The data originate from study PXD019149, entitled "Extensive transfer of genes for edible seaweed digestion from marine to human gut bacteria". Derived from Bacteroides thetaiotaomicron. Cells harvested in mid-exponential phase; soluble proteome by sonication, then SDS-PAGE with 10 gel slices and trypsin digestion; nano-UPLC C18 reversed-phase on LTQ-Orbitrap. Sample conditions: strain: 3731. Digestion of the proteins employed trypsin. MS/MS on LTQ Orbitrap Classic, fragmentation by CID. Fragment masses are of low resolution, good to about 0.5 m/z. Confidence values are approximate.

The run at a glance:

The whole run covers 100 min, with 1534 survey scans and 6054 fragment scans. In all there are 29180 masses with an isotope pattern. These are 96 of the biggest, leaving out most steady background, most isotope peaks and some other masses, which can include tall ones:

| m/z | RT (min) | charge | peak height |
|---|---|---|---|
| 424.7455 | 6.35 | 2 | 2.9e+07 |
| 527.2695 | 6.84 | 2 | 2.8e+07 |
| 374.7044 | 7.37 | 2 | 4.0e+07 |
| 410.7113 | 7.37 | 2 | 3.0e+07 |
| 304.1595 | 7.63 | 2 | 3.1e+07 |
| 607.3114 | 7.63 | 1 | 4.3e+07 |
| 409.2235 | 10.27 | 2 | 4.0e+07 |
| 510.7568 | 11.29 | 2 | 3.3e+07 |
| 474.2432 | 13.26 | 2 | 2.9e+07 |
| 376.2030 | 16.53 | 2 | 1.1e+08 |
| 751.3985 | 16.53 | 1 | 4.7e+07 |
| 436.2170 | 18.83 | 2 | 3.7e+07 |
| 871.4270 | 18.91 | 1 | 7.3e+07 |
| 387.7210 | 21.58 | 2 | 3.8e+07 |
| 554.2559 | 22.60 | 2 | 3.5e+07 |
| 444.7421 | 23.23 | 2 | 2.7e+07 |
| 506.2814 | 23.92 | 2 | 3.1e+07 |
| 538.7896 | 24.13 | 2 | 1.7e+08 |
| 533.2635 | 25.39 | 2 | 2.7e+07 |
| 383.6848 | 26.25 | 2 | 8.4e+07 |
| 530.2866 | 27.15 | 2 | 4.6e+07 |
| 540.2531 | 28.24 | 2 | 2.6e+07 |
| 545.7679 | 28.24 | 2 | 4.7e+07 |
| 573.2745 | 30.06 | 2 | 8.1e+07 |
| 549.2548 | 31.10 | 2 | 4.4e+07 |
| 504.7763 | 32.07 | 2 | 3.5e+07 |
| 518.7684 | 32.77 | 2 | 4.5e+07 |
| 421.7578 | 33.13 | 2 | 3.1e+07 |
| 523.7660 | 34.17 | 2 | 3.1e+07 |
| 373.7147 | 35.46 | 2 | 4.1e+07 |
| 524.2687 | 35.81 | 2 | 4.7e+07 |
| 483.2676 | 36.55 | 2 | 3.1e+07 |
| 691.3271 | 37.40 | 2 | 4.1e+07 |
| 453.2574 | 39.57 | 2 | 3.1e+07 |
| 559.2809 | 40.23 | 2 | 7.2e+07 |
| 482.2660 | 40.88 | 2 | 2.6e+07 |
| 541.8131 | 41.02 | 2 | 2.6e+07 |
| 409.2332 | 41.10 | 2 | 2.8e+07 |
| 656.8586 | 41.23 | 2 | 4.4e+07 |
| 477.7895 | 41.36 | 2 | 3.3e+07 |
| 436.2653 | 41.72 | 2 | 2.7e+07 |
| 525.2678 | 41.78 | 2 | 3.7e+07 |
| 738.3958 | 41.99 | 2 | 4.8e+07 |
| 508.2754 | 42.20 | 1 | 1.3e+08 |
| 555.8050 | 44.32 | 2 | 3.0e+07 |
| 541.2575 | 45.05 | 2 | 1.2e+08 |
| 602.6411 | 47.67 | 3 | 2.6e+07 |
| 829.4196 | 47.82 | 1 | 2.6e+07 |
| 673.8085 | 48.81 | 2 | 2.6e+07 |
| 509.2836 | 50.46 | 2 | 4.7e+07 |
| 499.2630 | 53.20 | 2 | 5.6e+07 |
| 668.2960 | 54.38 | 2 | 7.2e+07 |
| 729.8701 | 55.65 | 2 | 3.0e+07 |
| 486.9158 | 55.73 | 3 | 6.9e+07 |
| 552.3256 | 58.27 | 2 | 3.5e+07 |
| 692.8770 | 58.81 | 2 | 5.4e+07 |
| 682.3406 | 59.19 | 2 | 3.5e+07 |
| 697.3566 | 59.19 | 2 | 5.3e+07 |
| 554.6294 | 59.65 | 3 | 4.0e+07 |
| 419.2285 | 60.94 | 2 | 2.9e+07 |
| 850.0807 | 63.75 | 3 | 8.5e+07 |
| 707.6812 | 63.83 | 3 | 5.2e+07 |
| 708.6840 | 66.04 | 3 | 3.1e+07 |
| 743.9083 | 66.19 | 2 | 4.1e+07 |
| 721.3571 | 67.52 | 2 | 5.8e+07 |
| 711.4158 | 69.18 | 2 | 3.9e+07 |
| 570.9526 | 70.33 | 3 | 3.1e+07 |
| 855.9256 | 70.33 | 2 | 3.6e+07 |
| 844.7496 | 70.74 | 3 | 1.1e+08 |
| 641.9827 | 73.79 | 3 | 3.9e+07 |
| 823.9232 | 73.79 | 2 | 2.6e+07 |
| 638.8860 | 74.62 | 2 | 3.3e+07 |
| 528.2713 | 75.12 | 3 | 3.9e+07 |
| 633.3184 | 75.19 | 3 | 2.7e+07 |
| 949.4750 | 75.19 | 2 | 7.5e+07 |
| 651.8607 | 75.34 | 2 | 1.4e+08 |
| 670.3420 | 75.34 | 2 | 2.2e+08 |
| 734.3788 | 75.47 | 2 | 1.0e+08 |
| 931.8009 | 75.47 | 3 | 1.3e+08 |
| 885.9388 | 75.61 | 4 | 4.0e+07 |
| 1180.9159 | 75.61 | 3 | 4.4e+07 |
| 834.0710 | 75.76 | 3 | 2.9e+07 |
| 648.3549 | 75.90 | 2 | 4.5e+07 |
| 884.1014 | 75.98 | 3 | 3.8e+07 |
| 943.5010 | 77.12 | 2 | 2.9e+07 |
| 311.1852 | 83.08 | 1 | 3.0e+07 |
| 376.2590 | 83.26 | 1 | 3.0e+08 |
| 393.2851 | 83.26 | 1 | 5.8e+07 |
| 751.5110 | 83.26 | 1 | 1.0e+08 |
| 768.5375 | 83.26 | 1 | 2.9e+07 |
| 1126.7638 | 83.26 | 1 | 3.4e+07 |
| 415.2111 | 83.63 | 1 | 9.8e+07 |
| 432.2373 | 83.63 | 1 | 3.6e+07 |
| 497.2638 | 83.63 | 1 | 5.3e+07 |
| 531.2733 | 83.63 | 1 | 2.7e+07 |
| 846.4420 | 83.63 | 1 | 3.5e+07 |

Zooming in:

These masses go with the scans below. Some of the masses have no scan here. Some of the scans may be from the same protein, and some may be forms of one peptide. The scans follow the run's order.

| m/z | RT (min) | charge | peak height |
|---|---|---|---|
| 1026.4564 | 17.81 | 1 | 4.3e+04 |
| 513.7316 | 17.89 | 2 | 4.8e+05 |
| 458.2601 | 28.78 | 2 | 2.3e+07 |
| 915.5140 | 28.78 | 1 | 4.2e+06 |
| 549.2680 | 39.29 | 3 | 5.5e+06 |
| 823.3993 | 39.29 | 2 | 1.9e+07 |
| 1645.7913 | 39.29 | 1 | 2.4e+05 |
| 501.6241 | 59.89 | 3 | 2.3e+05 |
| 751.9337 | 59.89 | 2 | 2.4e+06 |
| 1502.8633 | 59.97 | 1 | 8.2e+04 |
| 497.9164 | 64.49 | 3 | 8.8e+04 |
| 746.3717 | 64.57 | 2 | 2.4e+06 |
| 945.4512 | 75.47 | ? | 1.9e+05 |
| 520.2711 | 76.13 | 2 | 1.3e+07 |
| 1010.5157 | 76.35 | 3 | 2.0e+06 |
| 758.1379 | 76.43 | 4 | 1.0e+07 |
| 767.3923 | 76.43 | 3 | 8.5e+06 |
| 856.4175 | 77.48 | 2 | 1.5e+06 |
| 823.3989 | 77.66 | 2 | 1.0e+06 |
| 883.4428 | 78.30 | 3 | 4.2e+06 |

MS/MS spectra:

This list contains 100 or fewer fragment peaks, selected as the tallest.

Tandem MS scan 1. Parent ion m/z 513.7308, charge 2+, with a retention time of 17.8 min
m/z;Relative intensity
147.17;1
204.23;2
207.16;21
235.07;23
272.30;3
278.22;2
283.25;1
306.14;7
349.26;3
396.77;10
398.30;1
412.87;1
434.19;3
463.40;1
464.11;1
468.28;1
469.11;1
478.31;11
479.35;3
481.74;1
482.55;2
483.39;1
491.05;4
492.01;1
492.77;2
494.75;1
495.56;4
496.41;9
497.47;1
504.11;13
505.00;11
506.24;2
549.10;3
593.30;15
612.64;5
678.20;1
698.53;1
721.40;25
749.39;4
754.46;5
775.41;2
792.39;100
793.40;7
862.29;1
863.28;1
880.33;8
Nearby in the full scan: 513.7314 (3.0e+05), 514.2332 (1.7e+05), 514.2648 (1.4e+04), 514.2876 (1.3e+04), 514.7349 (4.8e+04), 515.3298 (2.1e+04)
Identified fragments: 147.17 y1 | 349.26 y3 | 478.31 y4 | 593.30 y5 | 721.40 y6 | 792.39 y7 | 396.77 y7^2+ | 235.07 b2 | 306.14 b3 | 434.19 b4 | 749.39 b7 | 880.33 b8 | 207.16 a2 | 479.35 y4 M+1 | 793.40 y7 M+1
Best candidate: AYAQDEAMK (almost certain, 99%)

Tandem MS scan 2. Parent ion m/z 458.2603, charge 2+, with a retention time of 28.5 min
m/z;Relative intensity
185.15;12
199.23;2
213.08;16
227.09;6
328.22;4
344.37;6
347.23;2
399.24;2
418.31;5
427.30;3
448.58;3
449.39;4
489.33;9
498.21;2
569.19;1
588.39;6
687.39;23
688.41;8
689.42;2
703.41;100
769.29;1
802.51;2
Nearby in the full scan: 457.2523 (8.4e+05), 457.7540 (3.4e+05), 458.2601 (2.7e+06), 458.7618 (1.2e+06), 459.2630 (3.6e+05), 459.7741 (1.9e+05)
Identified fragments: 347.23 y3 | 418.31 y4 | 489.33 y5 | 588.39 y6 | 703.41 y7 | 802.51 y8 | 213.08 b2 | 328.22 b3 | 427.30 b4 | 498.21 b5 | 185.15 a2 | 399.24 a4 | 449.39 precursor-H2O^2+
Best candidate: LVDVAAAEK (almost certain, 99%)

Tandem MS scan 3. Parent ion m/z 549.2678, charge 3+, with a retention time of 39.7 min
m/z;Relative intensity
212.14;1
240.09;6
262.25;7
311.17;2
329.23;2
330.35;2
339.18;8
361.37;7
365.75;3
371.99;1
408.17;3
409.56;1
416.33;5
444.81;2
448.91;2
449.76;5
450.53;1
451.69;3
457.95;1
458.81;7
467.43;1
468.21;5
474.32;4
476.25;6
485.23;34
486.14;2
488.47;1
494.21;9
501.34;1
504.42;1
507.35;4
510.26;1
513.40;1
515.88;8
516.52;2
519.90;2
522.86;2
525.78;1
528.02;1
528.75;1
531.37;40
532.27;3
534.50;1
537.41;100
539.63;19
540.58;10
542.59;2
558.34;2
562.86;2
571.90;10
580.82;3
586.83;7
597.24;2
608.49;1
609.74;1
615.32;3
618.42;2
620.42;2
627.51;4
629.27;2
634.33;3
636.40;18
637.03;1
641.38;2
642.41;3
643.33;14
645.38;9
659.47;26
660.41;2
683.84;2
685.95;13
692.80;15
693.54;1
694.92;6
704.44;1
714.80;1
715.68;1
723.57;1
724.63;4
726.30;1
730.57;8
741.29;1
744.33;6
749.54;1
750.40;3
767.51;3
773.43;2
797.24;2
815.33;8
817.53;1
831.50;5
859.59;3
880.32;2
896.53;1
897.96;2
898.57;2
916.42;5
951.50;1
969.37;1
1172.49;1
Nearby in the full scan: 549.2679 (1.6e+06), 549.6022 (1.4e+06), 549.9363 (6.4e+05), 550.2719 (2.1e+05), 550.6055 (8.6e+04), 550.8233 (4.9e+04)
Identified fragments: 262.25 y2 | 361.37 y3 | 474.32 y4 | 531.37 y5 | 659.47 y6 | 730.57 y7 | 365.75 y7^2+ | 831.50 y8 | 416.33 y8^2+ | 580.82 y11^2+ | 645.38 y12^2+ | 694.92 y13^2+ | 615.32 b5 | 744.33 b6 | 815.33 b7 | 916.42 b8 | 458.81 b8^2+ | 494.21 b9^2+ | 558.34 b10^2+ | 586.83 b11^2+ | 643.33 b12^2+ | 692.80 b13^2+ | 641.38 y6-H2O | 642.41 y6-NH3 | 571.90 y11-H2O^2+ | 636.40 y12-H2O^2+ | 685.95 y13-H2O^2+ | 240.09 b2-H2O | 339.18 b3-H2O | 468.21 b4-H2O | 597.24 b5-H2O | 485.23 b9-H2O^2+ | 532.27 y5 M+1 | 660.41 y6 M+1
Best candidate: EQVEEEATAQGIVDK (almost certain, 99%)

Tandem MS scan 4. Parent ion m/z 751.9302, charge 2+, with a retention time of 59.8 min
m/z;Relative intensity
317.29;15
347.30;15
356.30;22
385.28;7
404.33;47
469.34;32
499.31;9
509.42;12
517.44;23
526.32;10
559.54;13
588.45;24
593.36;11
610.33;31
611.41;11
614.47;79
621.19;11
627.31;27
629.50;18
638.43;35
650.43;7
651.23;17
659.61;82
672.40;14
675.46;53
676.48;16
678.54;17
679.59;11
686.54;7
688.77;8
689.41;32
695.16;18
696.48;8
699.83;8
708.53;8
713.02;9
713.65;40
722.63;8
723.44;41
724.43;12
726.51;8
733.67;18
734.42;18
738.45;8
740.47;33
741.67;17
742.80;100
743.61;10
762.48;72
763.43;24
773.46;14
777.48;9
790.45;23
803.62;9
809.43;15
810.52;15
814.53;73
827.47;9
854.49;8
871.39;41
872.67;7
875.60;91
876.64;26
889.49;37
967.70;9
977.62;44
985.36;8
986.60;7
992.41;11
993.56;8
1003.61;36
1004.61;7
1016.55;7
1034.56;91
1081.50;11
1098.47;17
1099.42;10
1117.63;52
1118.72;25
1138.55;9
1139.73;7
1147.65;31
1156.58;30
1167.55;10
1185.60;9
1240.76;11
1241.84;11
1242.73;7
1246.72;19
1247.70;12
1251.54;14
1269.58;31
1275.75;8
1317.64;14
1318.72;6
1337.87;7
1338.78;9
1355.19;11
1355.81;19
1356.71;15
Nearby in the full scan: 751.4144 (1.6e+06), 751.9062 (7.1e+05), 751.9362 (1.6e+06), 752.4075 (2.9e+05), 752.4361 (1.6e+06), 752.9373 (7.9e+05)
Identified fragments: 347.30 y3 | 517.44 y5 | 614.47 y6 | 713.65 y7 | 814.53 y8 | 977.62 y9 | 1034.56 y10 | 1147.65 y11 | 1275.75 y12 | 638.43 y12^2+ | 695.16 y13^2+ | 356.30 b3 | 469.34 b4 | 526.32 b5 | 689.41 b6 | 790.45 b7 | 889.49 b8 | 986.60 b9 | 1156.58 b11 | 499.31 y5-H2O | 696.48 y7-NH3 | 1016.55 y10-H2O | 672.40 b6-NH3 | 773.46 b7-NH3 | 1138.55 b11-H2O | 1338.78 b13-H2O | 742.80 precursor-H2O^2+
Best candidate: NIQLGYTVPAVISK (almost certain, 99%)

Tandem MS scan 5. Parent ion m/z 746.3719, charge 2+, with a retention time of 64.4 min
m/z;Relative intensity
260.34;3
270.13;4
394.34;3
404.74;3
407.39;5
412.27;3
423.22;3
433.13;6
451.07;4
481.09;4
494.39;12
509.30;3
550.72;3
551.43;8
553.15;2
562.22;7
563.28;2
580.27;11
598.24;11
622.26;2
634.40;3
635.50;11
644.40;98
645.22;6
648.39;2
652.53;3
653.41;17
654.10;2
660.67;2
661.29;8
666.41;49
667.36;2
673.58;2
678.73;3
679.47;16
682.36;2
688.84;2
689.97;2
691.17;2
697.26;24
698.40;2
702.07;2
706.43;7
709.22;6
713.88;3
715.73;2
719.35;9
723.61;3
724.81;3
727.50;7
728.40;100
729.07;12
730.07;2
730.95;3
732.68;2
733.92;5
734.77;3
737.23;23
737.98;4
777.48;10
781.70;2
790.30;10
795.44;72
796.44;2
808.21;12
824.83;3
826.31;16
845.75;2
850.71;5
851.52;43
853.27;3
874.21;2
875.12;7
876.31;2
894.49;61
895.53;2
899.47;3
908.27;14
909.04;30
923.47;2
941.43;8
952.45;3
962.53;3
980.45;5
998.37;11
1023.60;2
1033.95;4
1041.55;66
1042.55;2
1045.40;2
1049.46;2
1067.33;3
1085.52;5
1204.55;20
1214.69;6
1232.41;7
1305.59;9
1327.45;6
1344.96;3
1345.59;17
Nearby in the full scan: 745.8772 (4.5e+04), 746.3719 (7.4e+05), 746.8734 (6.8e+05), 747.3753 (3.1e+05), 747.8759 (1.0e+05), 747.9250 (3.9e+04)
Identified fragments: 407.39 y3 | 494.39 y4 | 551.43 y5 | 666.41 y6 | 795.44 y7 | 894.49 y8 | 1041.55 y9 | 1204.55 y10 | 1305.59 y11 | 653.41 y11^2+ | 451.07 b4 | 598.24 b5 | 697.26 b6 | 826.31 b7 | 941.43 b8 | 998.37 b9 | 1085.52 b10 | 1232.41 b11 | 1345.59 b12 | 648.39 y6-H2O | 777.48 y7-H2O | 644.40 y11-H2O^2+ | 270.13 b3-H2O | 433.13 b4-H2O | 580.27 b5-H2O | 679.47 b6-H2O | 808.21 b7-H2O | 923.47 b8-H2O | 980.45 b9-H2O | 423.22 a4 | 737.23 precursor-H2O^2+ | 667.36 y6 M+1 | 698.40 b6 M+1 | 796.44 y7 M+1 | 895.53 y8 M+1 | 1042.55 y9 M+1
Best candidate: VSTYFVEN[Deamidated]GSFLK (almost certain, 99%)

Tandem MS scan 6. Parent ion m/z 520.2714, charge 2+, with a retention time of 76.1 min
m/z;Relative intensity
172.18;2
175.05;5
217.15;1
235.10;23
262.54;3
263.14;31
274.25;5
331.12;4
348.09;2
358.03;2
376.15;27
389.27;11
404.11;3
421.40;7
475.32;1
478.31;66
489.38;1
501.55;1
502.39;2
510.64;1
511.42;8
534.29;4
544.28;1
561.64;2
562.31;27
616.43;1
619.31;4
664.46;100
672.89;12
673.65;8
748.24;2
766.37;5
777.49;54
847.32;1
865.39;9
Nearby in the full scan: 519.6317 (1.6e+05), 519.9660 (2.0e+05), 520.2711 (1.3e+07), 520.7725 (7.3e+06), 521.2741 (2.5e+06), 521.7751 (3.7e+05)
Identified fragments: 175.05 y1 | 274.25 y2 | 421.40 y3 | 478.31 y4 | 664.46 y5 | 777.49 y6 | 389.27 y6^2+ | 263.14 b2 | 376.15 b3 | 562.31 b4 | 619.31 b5 | 766.37 b6 | 865.39 b7 | 544.28 b4-H2O | 235.10 a2 | 348.09 a3 | 534.29 a4 | 511.42 precursor-H2O^2+
Best candidate: DFLWGFVR (almost certain, 99%)

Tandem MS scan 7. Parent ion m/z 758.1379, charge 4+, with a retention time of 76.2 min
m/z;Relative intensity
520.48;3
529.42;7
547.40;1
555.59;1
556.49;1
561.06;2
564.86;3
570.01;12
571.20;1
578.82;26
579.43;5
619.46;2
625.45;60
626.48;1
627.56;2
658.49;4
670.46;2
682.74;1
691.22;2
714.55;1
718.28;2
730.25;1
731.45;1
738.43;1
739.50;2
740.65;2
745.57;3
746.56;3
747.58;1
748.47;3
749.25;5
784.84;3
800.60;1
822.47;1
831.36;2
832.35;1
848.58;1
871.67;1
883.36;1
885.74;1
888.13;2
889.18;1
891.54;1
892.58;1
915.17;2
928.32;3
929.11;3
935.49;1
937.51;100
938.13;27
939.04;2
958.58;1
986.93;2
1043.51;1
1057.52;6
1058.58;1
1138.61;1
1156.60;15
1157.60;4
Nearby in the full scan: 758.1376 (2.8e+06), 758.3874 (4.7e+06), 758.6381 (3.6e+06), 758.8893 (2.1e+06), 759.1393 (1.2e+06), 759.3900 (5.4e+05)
Identified fragments: 937.51 y16^2+ | 625.45 y16^3+ | 1057.52 b11 | 1156.60 b12 | 578.82 b12^2+ | 570.01 b12-H2O^2+ | 1058.58 b11 M+1 | 1157.60 b12 M+1
Best candidate: GGTATVDKIDVVPN[Deamidated]GWGTPLEVFEHVYK (highly likely, 85%); anything else (less likely, 15%)

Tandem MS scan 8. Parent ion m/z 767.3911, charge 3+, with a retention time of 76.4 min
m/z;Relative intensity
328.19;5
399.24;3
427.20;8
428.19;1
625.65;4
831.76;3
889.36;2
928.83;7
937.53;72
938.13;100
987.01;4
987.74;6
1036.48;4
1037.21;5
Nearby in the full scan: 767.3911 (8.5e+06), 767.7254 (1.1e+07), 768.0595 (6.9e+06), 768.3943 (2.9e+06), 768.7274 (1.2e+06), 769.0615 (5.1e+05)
Compared with scan 7, this peptide measures about 729.37 Da lighter. Recurring here: scan 7's y16^2+. Shifted by that mass: scan 7's b11 to 328.19 (b3 here), b12 to 427.20 (b4 here).
Identified fragments: 831.76 y14^2+ | 889.36 y15^2+ | 937.53 y16^2+ | 1036.48 y18^2+ | 328.19 b3 | 427.20 b4 | 399.24 a4 | 428.19 b4 M+1
Best candidate: IDVVPN[Deamidated]GWGTPLEVFEHVYK (more likely than not, 65%); anything else (less likely, 35%)

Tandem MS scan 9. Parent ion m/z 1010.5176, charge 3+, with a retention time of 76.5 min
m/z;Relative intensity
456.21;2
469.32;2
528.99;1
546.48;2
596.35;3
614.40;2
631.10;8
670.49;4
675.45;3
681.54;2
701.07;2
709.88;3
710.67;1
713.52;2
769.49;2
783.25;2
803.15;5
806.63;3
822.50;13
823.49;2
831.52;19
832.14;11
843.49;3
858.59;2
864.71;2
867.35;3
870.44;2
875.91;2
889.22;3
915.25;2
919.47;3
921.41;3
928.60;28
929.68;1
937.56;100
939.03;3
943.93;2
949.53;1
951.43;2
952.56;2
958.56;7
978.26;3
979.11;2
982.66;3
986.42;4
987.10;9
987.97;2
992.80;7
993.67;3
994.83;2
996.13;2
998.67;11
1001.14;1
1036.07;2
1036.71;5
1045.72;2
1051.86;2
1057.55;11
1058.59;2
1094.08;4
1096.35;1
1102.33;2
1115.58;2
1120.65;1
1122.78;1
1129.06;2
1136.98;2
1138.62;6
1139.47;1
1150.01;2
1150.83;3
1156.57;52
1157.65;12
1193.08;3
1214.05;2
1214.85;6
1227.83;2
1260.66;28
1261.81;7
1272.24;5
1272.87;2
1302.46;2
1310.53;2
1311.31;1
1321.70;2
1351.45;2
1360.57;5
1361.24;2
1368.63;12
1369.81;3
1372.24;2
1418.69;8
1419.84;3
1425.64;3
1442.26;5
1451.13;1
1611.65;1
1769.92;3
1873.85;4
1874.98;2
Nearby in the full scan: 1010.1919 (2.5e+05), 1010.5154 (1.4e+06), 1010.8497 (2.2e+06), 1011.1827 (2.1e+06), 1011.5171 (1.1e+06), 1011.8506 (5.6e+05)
The same neutral mass as scan 7, in a different charge state and at about the same time. The peaks in common include scan 7's b11, b12 and y16^2+.
Identified fragments: 675.45 y5 | 822.50 y6 | 921.41 y7 | 1260.66 y10 | 681.54 y11^2+ | 1418.69 y12 | 709.88 y12^2+ | 831.52 y14^2+ | 889.22 y15^2+ | 1873.85 y16 | 937.56 y16^2+ | 987.10 y17^2+ | 1036.71 y18^2+ | 1094.08 y19^2+ | 1150.83 y20^2+ | 1214.85 y21^2+ | 1272.24 y22^2+ | 1321.70 y23^2+ | 843.49 b9 | 958.56 b10 | 1057.55 b11 | 1156.57 b12 | 1368.63 b14 | 1425.64 b15 | 806.63 b16^2+ | 1769.92 b18 | 1442.26 b27^2+ | 928.60 y16-H2O^2+ | 1138.62 b12-H2O | 823.49 y6 M+1 | 1058.59 b11 M+1 | 1139.47 b12-H2O M+1 | 1157.65 b12 M+1 | 1261.81 y10 M+1 | 1369.81 b14 M+1 | 1419.84 y12 M+1 | 1874.98 y16 M+1
Best candidate: GGTATVDKIDVVPN[Deamidated]GWGTPLEVFEHVYK (almost certain, 98%)

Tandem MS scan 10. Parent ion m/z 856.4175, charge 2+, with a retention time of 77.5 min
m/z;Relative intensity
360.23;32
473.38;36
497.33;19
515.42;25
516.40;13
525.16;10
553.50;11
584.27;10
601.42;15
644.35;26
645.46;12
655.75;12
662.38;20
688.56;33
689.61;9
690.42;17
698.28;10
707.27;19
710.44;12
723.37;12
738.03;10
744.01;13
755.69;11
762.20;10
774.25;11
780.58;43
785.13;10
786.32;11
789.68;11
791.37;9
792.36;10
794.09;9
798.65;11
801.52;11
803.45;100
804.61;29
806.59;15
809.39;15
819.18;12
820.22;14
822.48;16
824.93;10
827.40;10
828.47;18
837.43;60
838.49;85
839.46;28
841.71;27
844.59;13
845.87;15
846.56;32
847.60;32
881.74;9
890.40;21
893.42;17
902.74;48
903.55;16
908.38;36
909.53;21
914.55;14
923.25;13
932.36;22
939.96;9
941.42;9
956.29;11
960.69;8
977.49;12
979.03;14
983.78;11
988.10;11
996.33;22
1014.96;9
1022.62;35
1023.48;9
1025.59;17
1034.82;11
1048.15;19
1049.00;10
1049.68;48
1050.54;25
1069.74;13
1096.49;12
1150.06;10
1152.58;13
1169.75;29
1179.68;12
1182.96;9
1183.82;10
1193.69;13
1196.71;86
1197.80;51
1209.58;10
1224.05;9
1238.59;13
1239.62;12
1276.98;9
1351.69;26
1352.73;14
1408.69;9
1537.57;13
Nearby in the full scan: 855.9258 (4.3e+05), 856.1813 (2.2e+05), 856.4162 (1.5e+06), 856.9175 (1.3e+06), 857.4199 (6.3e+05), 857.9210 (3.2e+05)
Identified fragments: 360.23 y3 | 473.38 y4 | 601.42 y5 | 688.56 y6 | 803.45 y7 | 902.74 y8 | 1049.68 y9 | 1196.71 y10 | 515.42 b6 | 662.38 b7 | 809.39 b8 | 908.38 b9 | 1238.59 b12 | 1351.69 b13 | 1408.69 b14 | 1179.68 y10-NH3 | 497.33 b6-H2O | 644.35 b7-H2O | 791.37 b8-H2O | 846.56 precursor-H2O^2+ | 645.46 b7-H2O M+1 | 689.61 y6 M+1 | 804.61 y7 M+1 | 903.55 y8 M+1 | 909.53 b9 M+1 | 1050.54 y9 M+1 | 1197.80 y10 M+1 | 1239.62 b12 M+1 | 1352.73 b13 M+1
Best candidate: AGDTGIFFVDSQLGQR at M+1 (highly likely, 90%)

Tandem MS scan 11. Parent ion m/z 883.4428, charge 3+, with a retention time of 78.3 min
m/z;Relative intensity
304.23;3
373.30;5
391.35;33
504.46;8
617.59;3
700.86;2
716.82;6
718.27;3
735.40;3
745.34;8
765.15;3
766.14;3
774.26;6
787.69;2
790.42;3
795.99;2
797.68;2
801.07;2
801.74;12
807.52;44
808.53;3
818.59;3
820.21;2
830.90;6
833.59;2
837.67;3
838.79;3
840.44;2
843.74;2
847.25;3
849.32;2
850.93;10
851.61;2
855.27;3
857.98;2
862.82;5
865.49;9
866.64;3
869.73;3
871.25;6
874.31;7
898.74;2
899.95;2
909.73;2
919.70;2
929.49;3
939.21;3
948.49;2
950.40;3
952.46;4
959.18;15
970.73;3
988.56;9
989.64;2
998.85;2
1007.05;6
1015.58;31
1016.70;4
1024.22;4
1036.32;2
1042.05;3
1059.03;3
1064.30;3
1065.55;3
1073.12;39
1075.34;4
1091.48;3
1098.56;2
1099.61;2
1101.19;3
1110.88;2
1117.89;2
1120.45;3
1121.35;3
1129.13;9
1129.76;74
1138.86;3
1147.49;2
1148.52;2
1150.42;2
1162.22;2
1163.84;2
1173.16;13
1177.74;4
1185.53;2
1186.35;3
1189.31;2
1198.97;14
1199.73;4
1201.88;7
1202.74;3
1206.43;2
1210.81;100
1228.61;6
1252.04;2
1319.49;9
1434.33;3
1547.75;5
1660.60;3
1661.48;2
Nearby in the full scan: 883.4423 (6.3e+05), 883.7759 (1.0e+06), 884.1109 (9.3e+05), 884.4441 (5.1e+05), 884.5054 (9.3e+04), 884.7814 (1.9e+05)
Identified fragments: 304.23 y2 | 391.35 y3 | 504.46 y4 | 745.34 y6 | 874.31 y7 | 988.56 y8 | 1210.81 y21^2+ | 1075.34 b10 | 1206.43 b11 | 1319.49 b12 | 1547.75 b14 | 1073.12 b19^2+ | 1129.76 b20^2+ | 1173.16 b21^2+ | 989.64 y8 M+1
Best candidate: DIPGDTSFLEMLDILNEQLISER (almost certain, 99%)

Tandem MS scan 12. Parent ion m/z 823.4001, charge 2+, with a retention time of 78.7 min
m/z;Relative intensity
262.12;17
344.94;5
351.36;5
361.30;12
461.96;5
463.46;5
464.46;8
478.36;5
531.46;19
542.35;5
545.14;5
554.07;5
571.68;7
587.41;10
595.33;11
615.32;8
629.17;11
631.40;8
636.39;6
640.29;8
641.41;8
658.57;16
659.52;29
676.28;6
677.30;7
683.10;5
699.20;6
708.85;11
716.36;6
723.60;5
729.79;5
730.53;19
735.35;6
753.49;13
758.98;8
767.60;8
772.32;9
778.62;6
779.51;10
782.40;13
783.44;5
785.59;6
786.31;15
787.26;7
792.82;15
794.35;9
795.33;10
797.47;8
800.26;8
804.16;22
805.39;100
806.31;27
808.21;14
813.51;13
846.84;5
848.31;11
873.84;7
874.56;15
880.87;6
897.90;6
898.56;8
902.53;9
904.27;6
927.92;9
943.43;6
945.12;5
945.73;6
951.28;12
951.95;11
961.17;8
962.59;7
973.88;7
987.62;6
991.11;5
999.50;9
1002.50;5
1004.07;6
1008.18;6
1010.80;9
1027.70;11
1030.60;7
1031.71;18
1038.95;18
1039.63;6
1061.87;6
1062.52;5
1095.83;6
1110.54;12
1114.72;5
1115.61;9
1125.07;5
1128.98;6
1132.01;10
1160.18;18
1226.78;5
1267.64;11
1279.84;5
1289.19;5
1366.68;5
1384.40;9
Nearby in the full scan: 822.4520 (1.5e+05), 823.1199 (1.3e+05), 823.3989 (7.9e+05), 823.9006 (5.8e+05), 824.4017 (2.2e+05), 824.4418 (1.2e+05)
The same neutral mass as scan 3, at another charge, but 39 min later. The peaks in common include that scan's b5, y2, y3, y5, y6 and y7.
Identified fragments: 262.12 y2 | 361.30 y3 | 531.46 y5 | 659.52 y6 | 730.53 y7 | 902.53 y9 | 1031.71 y10 | 758.98 y14^2+ | 615.32 b5 | 987.62 b9 | 1115.61 b10 | 641.41 y6-H2O | 813.51 y8-H2O | 797.47 b7-H2O | 898.56 b8-H2O | 1267.64 b12-H2O | 1366.68 b13-H2O | 587.41 a5 | 716.36 a6
Best candidate: EQVEEEATAQGIVDK (almost certain, 99%)

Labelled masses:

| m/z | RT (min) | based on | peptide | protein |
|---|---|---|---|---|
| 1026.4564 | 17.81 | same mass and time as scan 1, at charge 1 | AYAQDEAMK | Glycan metabolism protein RagB (A0A679H9T2) |
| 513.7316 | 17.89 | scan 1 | AYAQDEAMK | Glycan metabolism protein RagB (A0A679H9T2) |
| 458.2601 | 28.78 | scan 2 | LVDVAAAEK | Ferritin (A0A943DPC8) |
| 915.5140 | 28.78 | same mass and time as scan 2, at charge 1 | LVDVAAAEK | Ferritin (A0A943DPC8) |
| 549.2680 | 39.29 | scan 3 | EQVEEEATAQGIVDK | Ferritin (A0A943DPC8) |
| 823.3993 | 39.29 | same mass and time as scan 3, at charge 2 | EQVEEEATAQGIVDK | Ferritin (A0A943DPC8) |
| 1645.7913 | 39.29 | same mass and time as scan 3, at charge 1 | EQVEEEATAQGIVDK | Ferritin (A0A943DPC8) |
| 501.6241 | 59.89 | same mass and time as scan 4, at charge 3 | NIQLGYTVPAVISK | TonB-dependent receptor (A0A415LY71) |
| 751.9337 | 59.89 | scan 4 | NIQLGYTVPAVISK | TonB-dependent receptor (A0A415LY71) |
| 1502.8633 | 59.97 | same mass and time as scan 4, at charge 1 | NIQLGYTVPAVISK | TonB-dependent receptor (A0A415LY71) |
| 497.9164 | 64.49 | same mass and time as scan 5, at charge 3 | VSTYFVEN[Deamidated]GSFLK | TonB-dependent receptor (A0A415LY71) |
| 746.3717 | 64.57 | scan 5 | VSTYFVEN[Deamidated]GSFLK | TonB-dependent receptor (A0A415LY71) |
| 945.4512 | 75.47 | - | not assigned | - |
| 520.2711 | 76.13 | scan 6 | DFLWGFVR | Ferritin (A0A943DPC8) |
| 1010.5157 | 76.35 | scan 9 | GGTATVDKIDVVPN[Deamidated]GWGTPLEVFEHVYK | Ferritin (A0A943DPC8) |
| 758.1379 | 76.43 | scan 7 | GGTATVDKIDVVPN[Deamidated]GWGTPLEVFEHVYK | Ferritin (A0A943DPC8) |
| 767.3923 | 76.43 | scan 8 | IDVVPN[Deamidated]GWGTPLEVFEHVYK (uncertain) | Ferritin (A0A943DPC8), if the peptide is right |
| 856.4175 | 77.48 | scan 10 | AGDTGIFFVDSQLGQR at M+1 | Ferritin (A0A943DPC8) |
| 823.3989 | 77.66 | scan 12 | EQVEEEATAQGIVDK | Ferritin (A0A943DPC8) |
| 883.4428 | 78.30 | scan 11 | DIPGDTSFLEMLDILNEQLISER | frdB |

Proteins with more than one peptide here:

- Scans 2, 3, 6, 7, 9, 10 and 12: 5 peptides of Ferritin (KHY35_08085, A0A943DPC8). These scans cover residues 65-92, 104-112, 118-140 and 144-159 of its 159 residues. Scan 8 may belong here too.
- Scans 4 and 5: 2 peptides of TonB-dependent receptor (DW011_16295, A0A415LY71). These scans cover residues 963-975 and 978-991 of its 1041 residues.